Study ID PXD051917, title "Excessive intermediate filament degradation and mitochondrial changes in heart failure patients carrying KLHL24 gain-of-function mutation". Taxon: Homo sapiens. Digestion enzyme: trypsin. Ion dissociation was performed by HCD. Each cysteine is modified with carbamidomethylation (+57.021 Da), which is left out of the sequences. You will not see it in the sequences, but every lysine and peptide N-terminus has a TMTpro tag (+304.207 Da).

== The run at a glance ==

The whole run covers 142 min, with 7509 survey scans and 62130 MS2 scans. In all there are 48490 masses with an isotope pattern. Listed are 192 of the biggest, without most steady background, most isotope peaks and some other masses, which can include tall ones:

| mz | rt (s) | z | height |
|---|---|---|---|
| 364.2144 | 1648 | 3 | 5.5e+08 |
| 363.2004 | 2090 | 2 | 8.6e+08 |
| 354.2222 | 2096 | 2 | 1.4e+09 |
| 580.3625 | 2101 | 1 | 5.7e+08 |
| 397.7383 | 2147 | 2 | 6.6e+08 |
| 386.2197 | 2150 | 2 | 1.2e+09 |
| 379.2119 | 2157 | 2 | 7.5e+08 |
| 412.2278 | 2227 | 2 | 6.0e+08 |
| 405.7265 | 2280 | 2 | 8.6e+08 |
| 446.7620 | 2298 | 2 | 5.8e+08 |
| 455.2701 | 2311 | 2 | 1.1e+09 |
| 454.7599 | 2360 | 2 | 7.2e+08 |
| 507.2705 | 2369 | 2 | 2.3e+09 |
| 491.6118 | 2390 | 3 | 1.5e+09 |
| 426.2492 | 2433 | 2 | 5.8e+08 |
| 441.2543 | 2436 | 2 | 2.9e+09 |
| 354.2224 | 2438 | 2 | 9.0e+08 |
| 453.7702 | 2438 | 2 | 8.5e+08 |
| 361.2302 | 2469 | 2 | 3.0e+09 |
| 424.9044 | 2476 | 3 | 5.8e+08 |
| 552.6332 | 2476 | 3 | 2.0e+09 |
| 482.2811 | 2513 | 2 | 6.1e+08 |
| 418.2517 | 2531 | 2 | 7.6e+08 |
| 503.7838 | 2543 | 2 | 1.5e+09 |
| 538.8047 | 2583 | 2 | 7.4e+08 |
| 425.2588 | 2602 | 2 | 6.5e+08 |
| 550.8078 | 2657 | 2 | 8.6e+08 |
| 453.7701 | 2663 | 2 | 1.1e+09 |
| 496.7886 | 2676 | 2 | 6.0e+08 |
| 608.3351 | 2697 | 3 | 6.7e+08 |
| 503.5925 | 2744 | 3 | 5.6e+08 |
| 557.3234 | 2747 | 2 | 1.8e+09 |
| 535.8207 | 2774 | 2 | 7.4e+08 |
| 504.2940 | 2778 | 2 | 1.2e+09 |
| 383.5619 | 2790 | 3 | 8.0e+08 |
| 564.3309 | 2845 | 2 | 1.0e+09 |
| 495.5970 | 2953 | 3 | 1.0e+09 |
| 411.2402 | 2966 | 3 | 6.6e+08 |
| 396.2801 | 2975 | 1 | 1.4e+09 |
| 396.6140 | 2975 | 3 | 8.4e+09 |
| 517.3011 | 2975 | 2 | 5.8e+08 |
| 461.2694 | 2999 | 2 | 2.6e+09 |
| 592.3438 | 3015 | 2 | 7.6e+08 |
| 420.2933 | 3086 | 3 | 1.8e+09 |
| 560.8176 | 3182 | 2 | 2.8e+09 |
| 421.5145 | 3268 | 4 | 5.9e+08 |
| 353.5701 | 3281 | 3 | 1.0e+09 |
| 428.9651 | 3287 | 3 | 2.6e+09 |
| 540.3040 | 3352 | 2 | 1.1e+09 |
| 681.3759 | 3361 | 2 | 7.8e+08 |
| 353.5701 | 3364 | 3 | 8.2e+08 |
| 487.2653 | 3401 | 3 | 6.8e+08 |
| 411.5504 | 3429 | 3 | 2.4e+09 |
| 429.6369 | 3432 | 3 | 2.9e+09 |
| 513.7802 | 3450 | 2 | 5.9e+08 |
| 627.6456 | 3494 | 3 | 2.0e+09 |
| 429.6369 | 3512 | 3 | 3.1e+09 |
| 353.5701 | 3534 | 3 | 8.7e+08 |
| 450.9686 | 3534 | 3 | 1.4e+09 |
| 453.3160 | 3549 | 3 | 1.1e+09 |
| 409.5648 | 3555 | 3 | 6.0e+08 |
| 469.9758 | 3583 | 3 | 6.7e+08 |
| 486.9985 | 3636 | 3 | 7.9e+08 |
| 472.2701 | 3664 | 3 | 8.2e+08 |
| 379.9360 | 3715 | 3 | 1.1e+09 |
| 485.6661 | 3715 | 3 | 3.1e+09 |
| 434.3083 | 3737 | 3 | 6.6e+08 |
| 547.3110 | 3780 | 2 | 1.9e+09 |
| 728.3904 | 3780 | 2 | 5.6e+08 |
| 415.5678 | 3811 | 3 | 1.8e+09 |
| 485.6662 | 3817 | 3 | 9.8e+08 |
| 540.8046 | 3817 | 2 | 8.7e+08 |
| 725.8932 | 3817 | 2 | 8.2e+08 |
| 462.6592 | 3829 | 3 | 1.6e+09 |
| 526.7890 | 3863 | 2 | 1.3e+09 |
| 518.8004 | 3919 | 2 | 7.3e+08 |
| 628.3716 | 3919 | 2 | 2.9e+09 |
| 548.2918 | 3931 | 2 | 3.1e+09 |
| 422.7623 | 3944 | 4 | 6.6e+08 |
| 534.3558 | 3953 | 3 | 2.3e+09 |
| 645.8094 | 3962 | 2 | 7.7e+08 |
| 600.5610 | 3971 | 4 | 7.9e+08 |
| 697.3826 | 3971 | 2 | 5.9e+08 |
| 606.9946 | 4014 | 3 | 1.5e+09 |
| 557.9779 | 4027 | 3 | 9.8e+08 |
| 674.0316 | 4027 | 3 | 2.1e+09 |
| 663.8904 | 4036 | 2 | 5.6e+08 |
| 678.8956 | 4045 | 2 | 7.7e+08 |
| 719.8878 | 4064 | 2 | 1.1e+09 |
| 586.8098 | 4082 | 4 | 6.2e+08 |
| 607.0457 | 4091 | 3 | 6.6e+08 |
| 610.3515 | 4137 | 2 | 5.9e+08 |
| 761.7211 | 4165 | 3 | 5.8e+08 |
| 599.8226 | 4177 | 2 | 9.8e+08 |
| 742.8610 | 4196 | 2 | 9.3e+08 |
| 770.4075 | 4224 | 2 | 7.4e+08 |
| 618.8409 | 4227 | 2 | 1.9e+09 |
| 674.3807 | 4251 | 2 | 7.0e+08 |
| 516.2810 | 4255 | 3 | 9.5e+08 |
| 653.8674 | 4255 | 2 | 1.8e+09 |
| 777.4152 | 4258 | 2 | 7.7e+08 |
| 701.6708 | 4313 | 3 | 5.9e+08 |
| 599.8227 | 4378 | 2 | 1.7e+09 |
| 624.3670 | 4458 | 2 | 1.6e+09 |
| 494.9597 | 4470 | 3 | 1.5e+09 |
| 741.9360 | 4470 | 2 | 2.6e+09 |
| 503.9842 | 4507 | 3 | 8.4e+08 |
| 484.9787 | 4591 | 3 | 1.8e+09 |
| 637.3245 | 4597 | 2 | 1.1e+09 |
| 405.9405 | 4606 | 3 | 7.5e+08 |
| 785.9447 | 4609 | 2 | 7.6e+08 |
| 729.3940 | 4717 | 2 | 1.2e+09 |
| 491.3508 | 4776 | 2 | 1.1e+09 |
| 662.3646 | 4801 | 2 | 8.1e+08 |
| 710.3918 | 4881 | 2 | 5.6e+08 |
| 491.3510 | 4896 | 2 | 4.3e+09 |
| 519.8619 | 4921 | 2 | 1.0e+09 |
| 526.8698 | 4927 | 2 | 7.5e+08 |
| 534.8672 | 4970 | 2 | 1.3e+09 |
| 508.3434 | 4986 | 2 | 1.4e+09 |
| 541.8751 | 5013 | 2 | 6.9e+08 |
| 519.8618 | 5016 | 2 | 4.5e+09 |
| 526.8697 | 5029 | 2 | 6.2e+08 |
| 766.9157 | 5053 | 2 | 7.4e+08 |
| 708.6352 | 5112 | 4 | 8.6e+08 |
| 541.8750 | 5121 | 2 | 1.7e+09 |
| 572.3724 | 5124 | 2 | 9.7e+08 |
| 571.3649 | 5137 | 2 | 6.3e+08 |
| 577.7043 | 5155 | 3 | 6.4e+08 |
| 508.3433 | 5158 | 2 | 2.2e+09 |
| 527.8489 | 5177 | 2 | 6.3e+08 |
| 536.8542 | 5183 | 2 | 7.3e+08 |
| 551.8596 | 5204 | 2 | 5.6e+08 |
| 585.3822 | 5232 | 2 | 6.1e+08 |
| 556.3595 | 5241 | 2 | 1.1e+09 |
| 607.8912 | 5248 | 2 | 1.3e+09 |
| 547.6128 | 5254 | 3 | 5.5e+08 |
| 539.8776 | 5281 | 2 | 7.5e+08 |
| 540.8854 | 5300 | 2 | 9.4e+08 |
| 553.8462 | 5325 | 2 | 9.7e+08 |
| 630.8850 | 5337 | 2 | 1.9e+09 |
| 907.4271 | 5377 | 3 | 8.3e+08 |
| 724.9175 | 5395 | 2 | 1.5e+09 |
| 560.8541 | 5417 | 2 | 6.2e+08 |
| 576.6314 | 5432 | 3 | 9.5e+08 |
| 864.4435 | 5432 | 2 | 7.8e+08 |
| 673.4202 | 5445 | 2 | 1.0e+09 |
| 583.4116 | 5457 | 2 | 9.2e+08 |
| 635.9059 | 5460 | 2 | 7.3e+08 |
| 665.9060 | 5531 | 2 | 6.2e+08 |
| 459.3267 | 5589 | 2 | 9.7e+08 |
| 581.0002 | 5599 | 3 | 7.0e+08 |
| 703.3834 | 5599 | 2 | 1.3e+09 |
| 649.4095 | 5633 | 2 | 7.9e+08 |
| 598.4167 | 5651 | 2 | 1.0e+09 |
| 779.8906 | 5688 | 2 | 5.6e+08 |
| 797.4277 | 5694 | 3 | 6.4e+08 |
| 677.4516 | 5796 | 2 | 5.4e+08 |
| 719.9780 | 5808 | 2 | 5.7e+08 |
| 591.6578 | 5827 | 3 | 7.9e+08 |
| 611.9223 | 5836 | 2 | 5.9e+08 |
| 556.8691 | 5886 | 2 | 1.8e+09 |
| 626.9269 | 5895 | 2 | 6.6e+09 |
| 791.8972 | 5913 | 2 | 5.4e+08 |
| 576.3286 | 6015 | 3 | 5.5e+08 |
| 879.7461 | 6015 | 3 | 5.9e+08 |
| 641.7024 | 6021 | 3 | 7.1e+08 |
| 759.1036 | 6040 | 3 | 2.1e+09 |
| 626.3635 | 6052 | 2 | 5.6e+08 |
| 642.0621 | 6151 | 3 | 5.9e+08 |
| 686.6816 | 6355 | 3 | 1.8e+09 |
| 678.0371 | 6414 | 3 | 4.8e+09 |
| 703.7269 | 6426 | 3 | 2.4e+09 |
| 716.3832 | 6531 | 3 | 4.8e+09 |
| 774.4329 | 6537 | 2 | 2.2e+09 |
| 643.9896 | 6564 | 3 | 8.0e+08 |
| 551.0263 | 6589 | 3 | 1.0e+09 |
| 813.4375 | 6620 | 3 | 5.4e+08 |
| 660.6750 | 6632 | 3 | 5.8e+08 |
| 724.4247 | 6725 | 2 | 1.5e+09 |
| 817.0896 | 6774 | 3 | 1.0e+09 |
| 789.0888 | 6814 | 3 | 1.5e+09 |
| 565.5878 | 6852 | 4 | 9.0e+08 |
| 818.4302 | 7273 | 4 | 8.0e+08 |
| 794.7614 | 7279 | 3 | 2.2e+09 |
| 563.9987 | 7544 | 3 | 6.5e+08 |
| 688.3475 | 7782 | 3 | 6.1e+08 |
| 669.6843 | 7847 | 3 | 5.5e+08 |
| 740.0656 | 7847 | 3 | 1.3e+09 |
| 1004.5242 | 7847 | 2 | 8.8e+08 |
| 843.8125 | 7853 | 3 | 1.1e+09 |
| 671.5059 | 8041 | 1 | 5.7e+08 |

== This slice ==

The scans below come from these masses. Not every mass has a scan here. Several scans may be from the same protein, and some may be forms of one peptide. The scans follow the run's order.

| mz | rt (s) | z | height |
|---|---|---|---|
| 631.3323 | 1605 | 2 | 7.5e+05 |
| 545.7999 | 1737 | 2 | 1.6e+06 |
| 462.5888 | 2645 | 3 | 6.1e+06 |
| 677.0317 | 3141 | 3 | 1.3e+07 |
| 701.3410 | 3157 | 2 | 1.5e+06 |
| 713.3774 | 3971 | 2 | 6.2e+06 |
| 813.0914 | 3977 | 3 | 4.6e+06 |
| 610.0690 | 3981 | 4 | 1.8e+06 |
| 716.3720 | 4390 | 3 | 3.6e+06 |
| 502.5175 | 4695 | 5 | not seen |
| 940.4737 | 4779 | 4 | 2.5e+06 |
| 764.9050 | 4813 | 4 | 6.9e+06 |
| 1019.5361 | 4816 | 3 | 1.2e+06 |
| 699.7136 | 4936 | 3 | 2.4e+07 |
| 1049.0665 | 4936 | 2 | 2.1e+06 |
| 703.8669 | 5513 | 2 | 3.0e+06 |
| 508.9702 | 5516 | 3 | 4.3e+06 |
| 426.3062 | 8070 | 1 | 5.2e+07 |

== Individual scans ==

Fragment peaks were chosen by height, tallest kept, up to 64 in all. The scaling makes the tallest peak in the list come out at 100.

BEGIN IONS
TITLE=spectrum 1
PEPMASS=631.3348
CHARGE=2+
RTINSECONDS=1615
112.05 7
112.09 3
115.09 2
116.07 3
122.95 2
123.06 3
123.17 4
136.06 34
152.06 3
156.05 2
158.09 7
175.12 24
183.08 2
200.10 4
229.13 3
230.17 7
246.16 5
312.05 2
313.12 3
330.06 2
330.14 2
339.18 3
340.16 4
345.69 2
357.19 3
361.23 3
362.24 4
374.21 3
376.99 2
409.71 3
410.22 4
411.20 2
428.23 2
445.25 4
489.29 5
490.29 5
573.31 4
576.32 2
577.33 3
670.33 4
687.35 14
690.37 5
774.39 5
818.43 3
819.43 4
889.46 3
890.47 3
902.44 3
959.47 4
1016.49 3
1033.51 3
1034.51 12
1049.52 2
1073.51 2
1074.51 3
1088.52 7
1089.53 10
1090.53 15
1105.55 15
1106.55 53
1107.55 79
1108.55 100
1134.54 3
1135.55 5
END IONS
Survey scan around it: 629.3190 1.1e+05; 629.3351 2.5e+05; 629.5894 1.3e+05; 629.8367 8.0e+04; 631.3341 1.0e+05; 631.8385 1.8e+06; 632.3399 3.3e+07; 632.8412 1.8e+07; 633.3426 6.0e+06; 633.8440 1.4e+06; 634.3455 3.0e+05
Labelled peaks: none
Proposed peptide: none found

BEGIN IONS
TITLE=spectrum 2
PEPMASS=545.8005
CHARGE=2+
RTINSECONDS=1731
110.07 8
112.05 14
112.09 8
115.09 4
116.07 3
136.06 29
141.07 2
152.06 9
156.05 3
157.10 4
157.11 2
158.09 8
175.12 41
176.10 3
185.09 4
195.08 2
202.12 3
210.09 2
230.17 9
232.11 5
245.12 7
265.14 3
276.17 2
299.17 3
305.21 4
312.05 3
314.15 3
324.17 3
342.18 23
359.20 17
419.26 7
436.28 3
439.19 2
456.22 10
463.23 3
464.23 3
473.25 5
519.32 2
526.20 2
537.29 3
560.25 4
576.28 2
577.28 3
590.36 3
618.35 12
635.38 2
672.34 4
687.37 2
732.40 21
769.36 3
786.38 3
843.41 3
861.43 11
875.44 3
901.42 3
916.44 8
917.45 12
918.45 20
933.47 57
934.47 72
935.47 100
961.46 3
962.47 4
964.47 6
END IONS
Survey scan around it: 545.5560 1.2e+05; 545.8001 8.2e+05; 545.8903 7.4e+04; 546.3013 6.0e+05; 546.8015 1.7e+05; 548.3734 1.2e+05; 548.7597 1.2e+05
Labelled peaks: y1 +R = 175.12; y3 +PS = 359.20; y4 +N = 473.25; y6 +QA = 672.34; b1 +N = 419.26; b3 +QA = 618.35; b4 +N = 732.40; y1-H2O = 157.11; y1-NH3 = 158.09; y2-NH3 = 245.12; y3-NH3 = 342.18; y4-NH3 = 456.22; a2 = 519.32; a3 = 590.36; parent-NH3^2+ = 537.29; internal QAN = 314.15; imm R-NH3 = 112.09; tag ion = 305.21
Proposed peptide: NQANPSR
Certainty: fairly high, 90%
Lower-ranked matches: none in contention
Source protein: Disintegrin and metalloproteinase domain-containing protein 9 (ADAM9, Q13443)

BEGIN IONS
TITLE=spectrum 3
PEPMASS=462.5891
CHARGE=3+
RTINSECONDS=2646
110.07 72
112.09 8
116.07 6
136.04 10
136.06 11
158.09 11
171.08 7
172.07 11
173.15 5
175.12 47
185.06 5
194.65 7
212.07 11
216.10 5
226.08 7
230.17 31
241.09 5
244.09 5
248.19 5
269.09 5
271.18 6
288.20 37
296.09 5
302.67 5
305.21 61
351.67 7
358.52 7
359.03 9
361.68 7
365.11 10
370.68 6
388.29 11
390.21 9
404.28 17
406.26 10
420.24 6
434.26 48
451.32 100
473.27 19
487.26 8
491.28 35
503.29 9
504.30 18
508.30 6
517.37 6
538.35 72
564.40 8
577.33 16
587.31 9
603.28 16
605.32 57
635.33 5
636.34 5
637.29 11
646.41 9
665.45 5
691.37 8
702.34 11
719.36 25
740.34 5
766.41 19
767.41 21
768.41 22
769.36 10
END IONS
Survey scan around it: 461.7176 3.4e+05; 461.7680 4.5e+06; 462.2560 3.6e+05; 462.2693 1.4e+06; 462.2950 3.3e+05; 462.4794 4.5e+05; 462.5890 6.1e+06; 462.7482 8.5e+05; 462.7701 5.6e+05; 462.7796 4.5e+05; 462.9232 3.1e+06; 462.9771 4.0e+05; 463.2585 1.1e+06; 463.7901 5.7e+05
Labelled peaks: y1 +R = 175.12; y5 = 603.28; y6 +H = 740.34; y6^2+ = 370.68; b1 +V = 404.28; b2 +I = 517.37; b3 +E = 646.41; y1-NH3 = 158.09; imm H = 110.07; imm R-NH3 = 112.09; tag ion = 305.21
Proposed peptide: VIEHGEQNR
Certainty: very low, 25%
Lower-ranked matches: none in contention
Source protein: Rho GTPase-activating protein 27 (ARHGAP27, Q6ZUM4), if the peptide is right

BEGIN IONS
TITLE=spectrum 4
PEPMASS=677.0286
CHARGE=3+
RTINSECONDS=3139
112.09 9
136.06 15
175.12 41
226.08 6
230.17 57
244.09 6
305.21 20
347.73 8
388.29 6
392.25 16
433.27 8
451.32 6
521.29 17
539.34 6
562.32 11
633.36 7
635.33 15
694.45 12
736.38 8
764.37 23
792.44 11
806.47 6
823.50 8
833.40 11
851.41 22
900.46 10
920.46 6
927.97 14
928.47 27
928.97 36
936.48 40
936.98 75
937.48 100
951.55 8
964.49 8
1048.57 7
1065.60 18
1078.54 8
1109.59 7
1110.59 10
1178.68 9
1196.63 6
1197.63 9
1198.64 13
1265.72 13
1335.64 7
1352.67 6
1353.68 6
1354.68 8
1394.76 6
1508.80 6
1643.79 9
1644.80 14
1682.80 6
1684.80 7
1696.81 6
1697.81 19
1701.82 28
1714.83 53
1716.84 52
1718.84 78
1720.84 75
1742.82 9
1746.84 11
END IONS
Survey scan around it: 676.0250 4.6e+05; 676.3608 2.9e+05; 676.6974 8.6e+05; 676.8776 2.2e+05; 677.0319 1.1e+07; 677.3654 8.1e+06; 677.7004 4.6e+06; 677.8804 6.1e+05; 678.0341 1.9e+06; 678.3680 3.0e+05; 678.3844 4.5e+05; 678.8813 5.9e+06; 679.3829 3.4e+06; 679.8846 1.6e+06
Labelled peaks: y1 +R = 175.12; y3 +SK = 694.45; y3^2+ = 347.73; y4 +E = 823.50; y5 +Q = 951.55; y6 +N = 1065.60; y7 +L = 1178.68; y8 +S = 1265.72; y8^2+ = 633.36; y9 +E = 1394.76; y10 +N = 1508.80; b1 +S = 392.25; b2 +E = 521.29; b3 +N = 635.33; b4 +E = 764.37; b5 +S = 851.41; b6 +L = 964.49; b7 +N = 1078.54; b9 +QE = 1335.64; y4-NH3 = 806.47; y6-NH3 = 1048.57; b5-H2O = 833.40; a4 = 736.38; imm R-NH3 = 112.09; tag ion = 305.21
Proposed peptide: SENESLNQESKR
Certainty: high, 99%
Lower-ranked matches: none in contention
Source protein: Actin-histidine N-methyltransferase (SETD3, Q86TU7)

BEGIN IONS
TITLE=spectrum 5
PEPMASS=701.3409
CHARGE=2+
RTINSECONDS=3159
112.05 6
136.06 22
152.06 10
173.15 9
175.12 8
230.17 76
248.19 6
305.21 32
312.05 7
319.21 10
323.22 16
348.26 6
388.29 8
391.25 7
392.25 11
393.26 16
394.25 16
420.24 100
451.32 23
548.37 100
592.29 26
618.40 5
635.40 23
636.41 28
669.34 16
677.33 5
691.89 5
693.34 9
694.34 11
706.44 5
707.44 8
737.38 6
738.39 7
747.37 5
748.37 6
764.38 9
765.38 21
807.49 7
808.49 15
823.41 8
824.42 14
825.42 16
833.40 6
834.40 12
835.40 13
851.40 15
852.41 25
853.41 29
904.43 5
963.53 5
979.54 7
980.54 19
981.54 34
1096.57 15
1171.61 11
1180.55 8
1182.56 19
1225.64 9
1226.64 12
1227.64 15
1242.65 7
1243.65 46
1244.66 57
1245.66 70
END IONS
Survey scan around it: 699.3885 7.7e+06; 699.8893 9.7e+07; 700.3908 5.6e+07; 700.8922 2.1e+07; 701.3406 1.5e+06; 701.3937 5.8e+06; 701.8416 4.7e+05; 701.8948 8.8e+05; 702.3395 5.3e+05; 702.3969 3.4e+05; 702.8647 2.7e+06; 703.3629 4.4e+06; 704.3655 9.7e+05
Labelled peaks: none
Proposed peptide: no confident match

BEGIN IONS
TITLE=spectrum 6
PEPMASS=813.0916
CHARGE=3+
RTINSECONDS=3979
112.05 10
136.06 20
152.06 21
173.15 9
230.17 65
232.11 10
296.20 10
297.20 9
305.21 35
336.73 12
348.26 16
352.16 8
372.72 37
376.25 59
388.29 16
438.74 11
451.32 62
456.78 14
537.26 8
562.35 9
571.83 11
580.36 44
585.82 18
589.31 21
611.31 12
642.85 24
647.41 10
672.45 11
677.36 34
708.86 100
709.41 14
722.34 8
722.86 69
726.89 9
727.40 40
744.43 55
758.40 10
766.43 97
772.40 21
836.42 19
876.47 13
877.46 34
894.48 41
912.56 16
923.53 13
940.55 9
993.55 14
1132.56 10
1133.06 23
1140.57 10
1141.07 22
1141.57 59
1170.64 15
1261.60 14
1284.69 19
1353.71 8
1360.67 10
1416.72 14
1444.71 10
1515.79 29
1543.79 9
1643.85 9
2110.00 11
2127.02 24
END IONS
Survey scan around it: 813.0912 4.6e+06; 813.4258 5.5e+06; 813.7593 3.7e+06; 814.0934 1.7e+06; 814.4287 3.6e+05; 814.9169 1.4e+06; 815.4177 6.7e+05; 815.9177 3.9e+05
Labelled peaks: y1 +K = 451.32; y2 +E = 580.36; y3 +E = 709.41; y4 +G = 766.43; y5 +Q = 894.48; y6 +V = 993.55; b1 +A = 376.25; b4 +PRD = 744.43; b4^2+ = 372.72; b6 +PV = 940.55; b8 +TE = 1170.64; b8^2+ = 585.82; b9 +N = 1284.69; b9^2+ = 642.85; b10 +C = 1444.71; b10^2+ = 722.86; b11 +V = 1543.79; b11^2+ = 772.40; b12^2+ +Q = 836.42; y2-H2O = 562.35; y5-H2O = 876.47; y5-NH3 = 877.46; y5-H2O^2+ = 438.74; b4-NH3 = 727.40; b6-NH3 = 923.53; a1 = 348.26; a6 = 912.56; a10 = 1416.72; a11 = 1515.79; tag ion = 305.21
Proposed peptide: APRDPVTENCVQGEEK
Certainty: high, 99%
Lower-ranked matches: none in contention
Source protein: Muscarinic acetylcholine receptor M2 (CHRM2, P08172)

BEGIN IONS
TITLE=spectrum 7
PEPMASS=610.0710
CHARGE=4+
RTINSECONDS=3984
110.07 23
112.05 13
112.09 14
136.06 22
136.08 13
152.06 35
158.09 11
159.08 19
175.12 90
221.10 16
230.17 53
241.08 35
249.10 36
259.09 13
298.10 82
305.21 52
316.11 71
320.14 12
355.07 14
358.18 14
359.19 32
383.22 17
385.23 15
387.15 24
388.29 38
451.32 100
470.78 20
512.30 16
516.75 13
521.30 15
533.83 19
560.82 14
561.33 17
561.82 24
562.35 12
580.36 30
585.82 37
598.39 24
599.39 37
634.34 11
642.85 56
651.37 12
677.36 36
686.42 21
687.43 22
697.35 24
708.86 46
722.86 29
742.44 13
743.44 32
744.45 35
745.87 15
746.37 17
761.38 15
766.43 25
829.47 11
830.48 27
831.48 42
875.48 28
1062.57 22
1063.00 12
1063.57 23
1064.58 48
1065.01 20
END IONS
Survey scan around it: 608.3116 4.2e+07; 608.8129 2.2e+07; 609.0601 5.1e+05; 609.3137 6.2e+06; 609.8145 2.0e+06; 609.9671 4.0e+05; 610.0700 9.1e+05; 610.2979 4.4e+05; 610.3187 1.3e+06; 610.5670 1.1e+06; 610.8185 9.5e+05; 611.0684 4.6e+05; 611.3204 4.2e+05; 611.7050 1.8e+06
The same neutral mass as scan 6, in a different charge state and at about the same time. The peaks in common include scan 6's b8^2+, b9^2+, b10^2+, y1, y2 and y4.
Labelled peaks: y1 +K = 451.32; y2 +E = 580.36; y4 +GE = 766.43; b6^2+ = 470.78; b7^2+ +T = 521.30; b8^2+ +E = 585.82; b9^2+ +N = 642.85; b10^2+ +C = 722.86; y2-H2O = 562.35; b7-H2O^2+ = 512.30; internal GEE-H2O = 298.10; internal GEE = 316.11; imm R-NH3 = 112.09; tag ion = 305.21
Proposed peptide: APRDPVTENCVQGEEK
Certainty: high, 99%
Lower-ranked matches: none in contention
Source protein: Muscarinic acetylcholine receptor M2 (CHRM2, P08172)

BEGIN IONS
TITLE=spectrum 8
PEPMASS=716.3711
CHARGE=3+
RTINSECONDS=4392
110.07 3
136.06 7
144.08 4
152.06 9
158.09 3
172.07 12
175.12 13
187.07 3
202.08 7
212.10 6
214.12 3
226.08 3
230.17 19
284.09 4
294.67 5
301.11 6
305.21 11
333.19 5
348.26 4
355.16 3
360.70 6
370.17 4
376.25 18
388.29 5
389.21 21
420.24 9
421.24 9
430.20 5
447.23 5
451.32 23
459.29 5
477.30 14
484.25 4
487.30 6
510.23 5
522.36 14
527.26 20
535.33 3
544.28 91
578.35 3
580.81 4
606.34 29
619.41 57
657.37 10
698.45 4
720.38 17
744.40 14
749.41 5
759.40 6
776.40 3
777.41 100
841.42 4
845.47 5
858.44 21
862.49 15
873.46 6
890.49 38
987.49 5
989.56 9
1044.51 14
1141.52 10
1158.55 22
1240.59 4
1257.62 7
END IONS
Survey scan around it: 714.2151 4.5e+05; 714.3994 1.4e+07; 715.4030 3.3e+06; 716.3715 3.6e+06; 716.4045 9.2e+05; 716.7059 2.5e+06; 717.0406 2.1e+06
Labelled peaks: y1 +R = 175.12; y3 +GT = 333.19; y4 +N = 447.23; y5 +P = 544.28; y6 +I = 657.37; y7 +S = 744.40; y8 +N = 858.44; y9 +E = 987.49; y10 +G = 1044.51; y11 +N = 1158.55; y12 +V = 1257.62; b1 +A = 376.25; b2 +T = 477.30; b3 +E = 606.34; b4 +N = 720.38; b5 +G = 777.41; b6 +L = 890.49; b7 +V = 989.56; y1-NH3 = 158.09; y4-NH3 = 430.20; y5-NH3 = 527.26; y8-NH3 = 841.42; y11-NH3 = 1141.52; y12-NH3 = 1240.59; b2-H2O = 459.29; b5-H2O = 759.40; b6-NH3 = 873.46; a1 = 348.26; a3 = 578.35; a5 = 749.41; a6 = 862.49; internal NG-CO = 144.08; internal NG = 172.07; internal GE = 187.07; internal NS = 202.08; internal PN = 212.10; internal VN = 214.12; internal ENG = 301.11; internal PNGT = 370.17; tag ion = 305.21
Proposed peptide: ATENGLVNGENSIPNGTR
Certainty: high, 99%
Lower-ranked matches: none in contention
Source protein: Actin-histidine N-methyltransferase (SETD3, Q86TU7)

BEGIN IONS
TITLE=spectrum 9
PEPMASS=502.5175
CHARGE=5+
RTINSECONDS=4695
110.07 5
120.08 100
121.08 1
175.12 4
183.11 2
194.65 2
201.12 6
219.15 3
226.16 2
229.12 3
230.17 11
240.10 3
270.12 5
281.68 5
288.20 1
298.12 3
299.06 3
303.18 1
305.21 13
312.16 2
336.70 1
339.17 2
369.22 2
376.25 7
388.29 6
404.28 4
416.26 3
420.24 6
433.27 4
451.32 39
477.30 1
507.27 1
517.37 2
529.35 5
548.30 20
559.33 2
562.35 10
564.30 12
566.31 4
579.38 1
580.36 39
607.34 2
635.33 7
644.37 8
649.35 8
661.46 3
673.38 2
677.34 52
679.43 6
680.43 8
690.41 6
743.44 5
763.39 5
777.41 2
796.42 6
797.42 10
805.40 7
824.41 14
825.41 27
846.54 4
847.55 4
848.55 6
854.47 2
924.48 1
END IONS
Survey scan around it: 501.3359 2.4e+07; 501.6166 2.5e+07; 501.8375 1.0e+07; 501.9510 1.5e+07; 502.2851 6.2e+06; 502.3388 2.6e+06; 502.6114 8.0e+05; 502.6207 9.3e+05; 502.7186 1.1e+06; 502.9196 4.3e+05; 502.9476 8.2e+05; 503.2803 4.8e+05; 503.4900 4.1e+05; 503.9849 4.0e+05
Labelled peaks: y1 +K = 451.32; y1^2+ = 226.16; y3 +PL = 661.46; b1 +V = 404.28; b2 +I = 517.37; b7^2+ = 559.33; imm H = 110.07; tag ion = 305.21
Proposed peptide: VIQTHPHANKLPLK
Certainty: fairly high, 90%
Lower-ranked matches: none in contention
Source protein: Actin-histidine N-methyltransferase (SETD3, Q86TU7)

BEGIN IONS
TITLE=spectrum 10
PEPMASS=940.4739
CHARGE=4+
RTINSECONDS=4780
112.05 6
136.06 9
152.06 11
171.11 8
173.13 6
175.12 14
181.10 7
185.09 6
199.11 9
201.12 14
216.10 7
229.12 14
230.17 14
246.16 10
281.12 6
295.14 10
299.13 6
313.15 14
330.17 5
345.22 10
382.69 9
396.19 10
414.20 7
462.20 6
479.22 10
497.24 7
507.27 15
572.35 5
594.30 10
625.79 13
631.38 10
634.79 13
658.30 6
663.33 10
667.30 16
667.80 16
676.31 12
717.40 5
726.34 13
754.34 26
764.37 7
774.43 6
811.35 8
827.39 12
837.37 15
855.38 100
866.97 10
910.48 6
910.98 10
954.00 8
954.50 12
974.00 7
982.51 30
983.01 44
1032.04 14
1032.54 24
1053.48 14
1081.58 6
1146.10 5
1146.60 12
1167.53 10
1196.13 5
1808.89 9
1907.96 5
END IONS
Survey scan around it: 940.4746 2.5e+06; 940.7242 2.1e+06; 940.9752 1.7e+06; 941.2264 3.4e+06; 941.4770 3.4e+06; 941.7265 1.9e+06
Labelled peaks: y1 +R = 175.12; y2 +A = 246.16; y3 +V = 345.22; y5 +NI = 572.35; y8^2+ +EKQ = 631.38; y10^2+ +GD = 717.40; y11^2+ +N = 774.43; y13^2+ +GQ = 866.97; y14^2+ +S = 910.48; y15^2+ +S = 954.00; y16^2+ +G = 982.51; y17^2+ +V = 1032.04; y18^2+ +V = 1081.58; y19^2+ +E = 1146.10; b2 +SD = 507.27; b3 +S = 594.30; b4 +C = 754.34; b5 +T = 855.38; b7 +PT = 1053.48; b8 +N = 1167.53; y16-NH3^2+ = 974.00; b5-H2O = 837.37; a4 = 726.34; a5 = 827.39; internal VA = 171.11; internal TV-CO = 173.13; internal TP-H2O = 181.10; internal TP = 199.11; internal TV = 201.12; internal TN = 216.10; internal VE = 229.12; internal PTN-H2O = 295.14; internal PTN = 313.15; internal TVE = 330.17; internal TPTN = 414.20; y14^2+ isotope = 910.98; y15^2+ isotope = 954.50; y16^2+ isotope = 983.01; y17^2+ isotope = 1032.54; y19^2+ isotope = 1146.60
Proposed peptide: SDSCTPTNTTVEVVGSSGQNGDEKQNIVAR
Certainty: high, 99%
Lower-ranked matches: none in contention
Source protein: Muscarinic acetylcholine receptor M2 (CHRM2, P08172)

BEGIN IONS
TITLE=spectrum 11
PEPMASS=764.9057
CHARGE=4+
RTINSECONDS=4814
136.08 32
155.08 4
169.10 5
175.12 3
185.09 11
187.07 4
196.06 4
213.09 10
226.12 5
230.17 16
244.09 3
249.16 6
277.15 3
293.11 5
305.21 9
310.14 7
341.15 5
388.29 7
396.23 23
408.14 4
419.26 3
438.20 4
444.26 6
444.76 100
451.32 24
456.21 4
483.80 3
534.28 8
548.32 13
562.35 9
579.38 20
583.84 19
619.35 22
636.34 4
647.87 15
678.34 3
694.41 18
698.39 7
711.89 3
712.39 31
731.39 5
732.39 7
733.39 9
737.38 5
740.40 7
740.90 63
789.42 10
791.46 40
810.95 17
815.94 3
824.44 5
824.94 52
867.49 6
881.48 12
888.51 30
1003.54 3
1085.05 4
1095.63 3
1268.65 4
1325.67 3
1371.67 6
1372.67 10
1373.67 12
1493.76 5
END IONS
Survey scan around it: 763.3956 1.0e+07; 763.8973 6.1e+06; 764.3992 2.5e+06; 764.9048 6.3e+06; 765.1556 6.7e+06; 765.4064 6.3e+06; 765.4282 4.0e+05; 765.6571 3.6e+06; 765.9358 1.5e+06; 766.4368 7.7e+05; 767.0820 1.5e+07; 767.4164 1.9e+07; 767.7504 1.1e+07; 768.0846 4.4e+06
Labelled peaks: y1 +K = 451.32; y2 +Q = 579.38; y3 +D = 694.41; y4 +P = 791.46; y4^2+ = 396.23; y5 +P = 888.51; y5^2+ = 444.76; y6 +D = 1003.54; b1 +N = 419.26; b2 +D = 534.28; b3^2+ +K = 483.80; b4 +E = 1095.63; b4^2+ = 548.32; b5^2+ +A = 583.84; b6^2+ +A = 619.35; b7^2+ +G = 647.87; b8^2+ +E = 712.39; b9^2+ +G = 740.90; b10^2+ +P = 789.42; b11^2+ +A = 824.94; b12^2+ +L = 881.48; b15^2+ +YED = 1085.05; y2-NH3 = 562.35; y10-H2O^2+ = 731.39; b9-NH3^2+ = 732.39; b11-H2O^2+ = 815.94; internal GP = 155.08; internal PA = 169.10; internal DP-CO = 185.09; internal GE = 187.07; internal DP = 213.09; internal GPA = 226.12; internal DQ = 244.09; internal LY-CO = 249.16; internal LY = 277.15; internal YE = 293.11; internal DPP = 310.14; internal PDQ = 341.15; internal YED = 408.14; internal PPDQ = 438.20; imm Y = 136.08; tag ion = 305.21
Proposed peptide: NDKEAAGEGPALYEDPPDQK
Certainty: high, 99%
Lower-ranked matches: none in contention
Source protein: DNA repair nuclease/redox regulator APEX1 (APEX1, P27695)

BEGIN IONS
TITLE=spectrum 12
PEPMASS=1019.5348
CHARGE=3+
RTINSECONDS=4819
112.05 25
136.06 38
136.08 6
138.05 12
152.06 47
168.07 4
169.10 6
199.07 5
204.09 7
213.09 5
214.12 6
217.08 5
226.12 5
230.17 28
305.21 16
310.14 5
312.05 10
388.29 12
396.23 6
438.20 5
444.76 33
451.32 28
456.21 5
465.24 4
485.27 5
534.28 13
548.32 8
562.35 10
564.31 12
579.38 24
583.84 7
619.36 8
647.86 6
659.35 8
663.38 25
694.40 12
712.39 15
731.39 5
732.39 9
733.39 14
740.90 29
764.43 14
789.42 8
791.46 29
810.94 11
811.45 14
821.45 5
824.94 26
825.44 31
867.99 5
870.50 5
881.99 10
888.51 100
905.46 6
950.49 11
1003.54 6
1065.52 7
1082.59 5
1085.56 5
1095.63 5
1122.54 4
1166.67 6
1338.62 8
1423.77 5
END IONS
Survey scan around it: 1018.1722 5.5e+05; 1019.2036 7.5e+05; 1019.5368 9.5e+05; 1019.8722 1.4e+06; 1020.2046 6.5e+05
The same neutral mass as scan 11, in a different charge state and at about the same time. The peaks in common include scan 11's y1, y2, y3, y4, y4^2+, y5, y5^2+ and y6.
Labelled peaks: y1 +K = 451.32; y2 +Q = 579.38; y3 +D = 694.40; y4 +P = 791.46; y4^2+ = 396.23; y5 +P = 888.51; y5^2+ = 444.76; y6 +D = 1003.54; b2 +ND = 534.28; b4 +KE = 1095.63; b4^2+ = 548.32; b5 +A = 1166.67; b5^2+ = 583.84; b6^2+ +A = 619.36; b7^2+ +G = 647.86; b8 +E = 1423.77; b8^2+ = 712.39; b9^2+ +G = 740.90; b10^2+ +P = 789.42; b11^2+ +A = 824.94; y2-NH3 = 562.35; y5-H2O = 870.50; y10-H2O^2+ = 731.39; b9-NH3^2+ = 732.39; internal PA = 169.10; internal DP = 213.09; internal GPA = 226.12; internal DPP = 310.14; internal PPDQ = 438.20; imm Y = 136.08; tag ion = 305.21; b11^2+ isotope = 825.44
Proposed peptide: NDKEAAGEGPALYEDPPDQK
Certainty: high, 99%
Lower-ranked matches: none in contention
Source protein: DNA repair nuclease/redox regulator APEX1 (APEX1, P27695)

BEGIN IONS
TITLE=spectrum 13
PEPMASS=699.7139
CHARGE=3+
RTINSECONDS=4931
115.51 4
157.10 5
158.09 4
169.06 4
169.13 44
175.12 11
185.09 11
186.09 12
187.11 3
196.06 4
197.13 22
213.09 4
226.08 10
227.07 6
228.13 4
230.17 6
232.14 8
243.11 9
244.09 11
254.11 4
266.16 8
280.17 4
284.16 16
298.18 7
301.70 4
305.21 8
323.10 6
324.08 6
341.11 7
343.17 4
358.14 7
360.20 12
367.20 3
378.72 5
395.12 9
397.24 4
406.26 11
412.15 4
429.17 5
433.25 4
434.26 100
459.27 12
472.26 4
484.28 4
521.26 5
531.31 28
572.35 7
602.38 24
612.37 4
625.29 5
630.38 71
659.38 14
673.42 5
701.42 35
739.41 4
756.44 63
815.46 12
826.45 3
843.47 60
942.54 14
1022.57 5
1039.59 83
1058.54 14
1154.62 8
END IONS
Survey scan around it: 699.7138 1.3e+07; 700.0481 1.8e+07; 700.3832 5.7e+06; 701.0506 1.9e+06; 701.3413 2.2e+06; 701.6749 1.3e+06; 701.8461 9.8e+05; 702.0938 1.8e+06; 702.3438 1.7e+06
Labelled peaks: y1 +R = 175.12; y2 +G = 232.14; y3 +Q = 360.20; y4 +V = 459.27; y5 +L = 572.35; y6 +S = 659.38; y7 +P = 756.44; y7^2+ = 378.72; y8 +S = 843.47; y9 +V = 942.54; y10 +P = 1039.59; y11 +D = 1154.62; b1 +E = 434.26; b2 +P = 531.31; b3 +V = 630.38; b4 +A = 701.42; b5 +N = 815.46; b7 +QD = 1058.54; y1-NH3 = 158.09; y3-NH3 = 343.17; y7-NH3 = 739.41; y8-NH3 = 826.45; y10-NH3 = 1022.57; b3-H2O = 612.37; a1 = 406.26; a3 = 602.38; a4 = 673.42; internal SP-CO = 157.10; internal PV-CO = 169.13; internal SP = 185.09; internal AN = 186.09; internal VS = 187.11; internal PV = 197.13; internal DP = 213.09; internal VQ = 228.13; internal NQ = 243.11; internal QD = 244.09; internal PSL-H2O = 280.17; internal PVS = 284.16; internal PSL = 298.18; internal NQD = 358.14; internal PSLV = 397.24; internal ANQD = 429.17; internal PVANQD = 625.29; tag ion = 305.21
Proposed peptide: EPVANQDPVSPSLVQGR
Certainty: high, 99%
Lower-ranked matches: none in contention
Source protein: Muscarinic acetylcholine receptor M2 (CHRM2, P08172)

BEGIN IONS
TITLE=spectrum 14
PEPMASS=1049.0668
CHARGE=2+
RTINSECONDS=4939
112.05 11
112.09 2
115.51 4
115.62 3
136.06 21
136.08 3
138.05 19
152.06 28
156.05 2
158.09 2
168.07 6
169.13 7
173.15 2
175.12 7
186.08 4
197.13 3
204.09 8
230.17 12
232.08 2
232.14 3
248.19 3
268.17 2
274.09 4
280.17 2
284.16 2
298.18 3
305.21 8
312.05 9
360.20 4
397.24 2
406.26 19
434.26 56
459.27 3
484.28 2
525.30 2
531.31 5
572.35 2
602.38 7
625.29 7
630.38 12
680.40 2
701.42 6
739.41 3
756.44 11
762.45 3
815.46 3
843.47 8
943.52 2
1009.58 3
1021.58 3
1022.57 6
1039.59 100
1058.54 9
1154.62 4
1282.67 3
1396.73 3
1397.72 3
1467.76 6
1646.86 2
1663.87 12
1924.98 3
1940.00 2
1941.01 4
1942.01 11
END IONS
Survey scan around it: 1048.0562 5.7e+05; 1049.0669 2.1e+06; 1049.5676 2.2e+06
The same neutral mass as scan 13, in a different charge state and at about the same time. Recurring here: that scan's y2, y3, y4, y5, y7, y8, y10 and y11.
Labelled peaks: y1 +R = 175.12; y2 +G = 232.14; y3 +Q = 360.20; y4 +V = 459.27; y5 +L = 572.35; y7 +PS = 756.44; y8 +S = 843.47; y10 +PV = 1039.59; y11 +D = 1154.62; y12 +Q = 1282.67; y13 +N = 1396.73; y14 +A = 1467.76; y16 +PV = 1663.87; b1 +E = 434.26; b2 +P = 531.31; b3 +V = 630.38; b4 +A = 701.42; b5 +N = 815.46; b6 +Q = 943.52; b7 +D = 1058.54; y1-NH3 = 158.09; y7-NH3 = 739.41; y10-H2O = 1021.58; y10-NH3 = 1022.57; y16-NH3 = 1646.86; a1 = 406.26; a3 = 602.38; internal PV-CO = 169.13; internal PV = 197.13; internal PVA = 268.17; internal PSL-H2O = 280.17; internal PVS = 284.16; internal PSL = 298.18; internal PSLV = 397.24; internal PSLVQ = 525.30; internal PVANQD = 625.29; imm R-NH3 = 112.09; tag ion = 305.21; y13 isotope = 1397.72
Proposed peptide: EPVANQDPVSPSLVQGR
Certainty: high, 99%
Lower-ranked matches: none in contention
Source protein: Muscarinic acetylcholine receptor M2 (CHRM2, P08172)

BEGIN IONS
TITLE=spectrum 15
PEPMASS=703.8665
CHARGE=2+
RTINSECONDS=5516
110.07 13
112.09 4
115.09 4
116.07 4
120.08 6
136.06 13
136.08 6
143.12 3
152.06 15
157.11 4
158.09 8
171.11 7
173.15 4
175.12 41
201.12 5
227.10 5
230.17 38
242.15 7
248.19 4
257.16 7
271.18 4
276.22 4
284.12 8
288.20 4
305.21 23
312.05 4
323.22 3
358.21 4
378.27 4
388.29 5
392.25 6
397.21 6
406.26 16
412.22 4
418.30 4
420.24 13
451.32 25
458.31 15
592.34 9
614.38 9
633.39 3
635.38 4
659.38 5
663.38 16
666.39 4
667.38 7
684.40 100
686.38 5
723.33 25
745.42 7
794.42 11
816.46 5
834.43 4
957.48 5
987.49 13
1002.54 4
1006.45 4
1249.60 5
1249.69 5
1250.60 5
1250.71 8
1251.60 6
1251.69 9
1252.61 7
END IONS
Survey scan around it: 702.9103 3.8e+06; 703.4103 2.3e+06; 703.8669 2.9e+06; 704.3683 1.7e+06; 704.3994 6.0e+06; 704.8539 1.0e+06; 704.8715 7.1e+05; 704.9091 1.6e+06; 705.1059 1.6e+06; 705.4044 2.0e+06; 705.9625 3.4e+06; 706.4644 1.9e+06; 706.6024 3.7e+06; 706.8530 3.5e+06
Labelled peaks: y1 +R = 175.12; y2 +L = 288.20; y4 +GL = 458.31; y6 +PE = 684.40; y9 +GMD = 987.49; b1 +D = 420.24; b4 +GMD = 723.33; b7 +PEG = 1006.45; y1-H2O = 157.11; y1-NH3 = 158.09; y2-NH3 = 271.18; y6-H2O = 666.39; y6-NH3 = 667.38; a1 = 392.25; internal PEG = 284.12; internal PEGL = 397.21; imm R-NH3 = 112.09; tag ion = 305.21
Proposed peptide: DGMDPEGLLR
Certainty: high, 99%
Lower-ranked matches: none in contention
Source protein: Regucalcin (RGN, Q15493)

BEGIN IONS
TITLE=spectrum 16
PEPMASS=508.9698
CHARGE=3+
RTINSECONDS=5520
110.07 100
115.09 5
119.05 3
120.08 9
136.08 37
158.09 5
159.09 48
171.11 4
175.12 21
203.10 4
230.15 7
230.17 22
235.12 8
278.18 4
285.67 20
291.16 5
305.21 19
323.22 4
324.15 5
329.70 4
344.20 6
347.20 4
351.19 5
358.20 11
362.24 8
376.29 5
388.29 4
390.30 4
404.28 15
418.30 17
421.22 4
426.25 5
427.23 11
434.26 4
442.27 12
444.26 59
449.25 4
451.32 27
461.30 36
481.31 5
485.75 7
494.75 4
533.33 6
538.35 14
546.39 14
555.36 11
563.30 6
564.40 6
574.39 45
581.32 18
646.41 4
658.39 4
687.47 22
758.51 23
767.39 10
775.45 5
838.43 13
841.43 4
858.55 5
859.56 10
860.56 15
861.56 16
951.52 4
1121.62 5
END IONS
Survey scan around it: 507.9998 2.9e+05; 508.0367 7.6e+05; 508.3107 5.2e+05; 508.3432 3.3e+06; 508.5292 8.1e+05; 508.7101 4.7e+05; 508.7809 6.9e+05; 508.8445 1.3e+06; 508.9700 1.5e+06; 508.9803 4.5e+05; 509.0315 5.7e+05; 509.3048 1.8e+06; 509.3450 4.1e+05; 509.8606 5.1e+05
Labelled peaks: y1 +R = 175.12; y3 +TA = 347.20; y4 +P = 444.26; y5 +H = 581.32; y5^2+ = 291.16; y6 +W = 767.39; y7 +A = 838.43; y8 +I = 951.52; y10 +GI = 1121.62; b1 +V = 404.28; b2 +G = 461.30; b3 +I = 574.39; b4 +I = 687.47; b5 +A = 758.51; y1-NH3 = 158.09; y4-H2O = 426.25; y4-NH3 = 427.23; y5-H2O = 563.30; a1 = 376.29; a3 = 546.39; internal GI = 171.11; internal HP = 235.12; internal WH = 324.15; imm H = 110.07; imm W = 159.09; tag ion = 305.21
Proposed peptide: VGIIAWHPTAR
Certainty: high, 99%
Lower-ranked matches: none in contention
Source protein: Coronin-1B (CORO1B, Q9BR76)

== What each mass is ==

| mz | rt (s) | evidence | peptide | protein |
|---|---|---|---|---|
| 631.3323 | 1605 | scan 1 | not assigned | - |
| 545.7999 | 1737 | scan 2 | NQANPSR | ADAM9 |
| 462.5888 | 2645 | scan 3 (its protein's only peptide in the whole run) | VIEHGEQNR (only a guess) | ARHGAP27, if the peptide is right (rests on one peptide) |
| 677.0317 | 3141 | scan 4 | SENESLNQESKR | SETD3 |
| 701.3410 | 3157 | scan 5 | not assigned | - |
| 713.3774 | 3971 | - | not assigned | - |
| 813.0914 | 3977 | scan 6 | APRDPVTENCVQGEEK | CHRM2 |
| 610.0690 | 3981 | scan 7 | APRDPVTENCVQGEEK | CHRM2 |
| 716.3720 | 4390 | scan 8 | ATENGLVNGENSIPNGTR | SETD3 |
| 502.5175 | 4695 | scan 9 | VIQTHPHANKLPLK | SETD3 |
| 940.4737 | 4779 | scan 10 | SDSCTPTNTTVEVVGSSGQNGDEKQNIVAR | CHRM2 |
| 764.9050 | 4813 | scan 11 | NDKEAAGEGPALYEDPPDQK | APEX1 |
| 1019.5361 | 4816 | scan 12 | NDKEAAGEGPALYEDPPDQK | APEX1 |
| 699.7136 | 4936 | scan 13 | EPVANQDPVSPSLVQGR | CHRM2 |
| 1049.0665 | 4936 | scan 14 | EPVANQDPVSPSLVQGR | CHRM2 |
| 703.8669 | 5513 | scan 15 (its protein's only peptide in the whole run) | DGMDPEGLLR | RGN (rests on one peptide) |
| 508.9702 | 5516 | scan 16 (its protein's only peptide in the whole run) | VGIIAWHPTAR | CORO1B (rests on one peptide) |
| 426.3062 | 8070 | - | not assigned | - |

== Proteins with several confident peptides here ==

- Scans 4, 8 and 9: 3 peptides of Actin-histidine N-methyltransferase (SETD3, Q86TU7). These scans cover residues 223-236 and 547-576 of its 594 residues.
- Scans 6, 7, 10, 13 and 14: 3 peptides of Muscarinic acetylcholine receptor M2 (CHRM2, P08172). These scans cover residues 223-239, 265-280 and 334-363 of its 466 residues.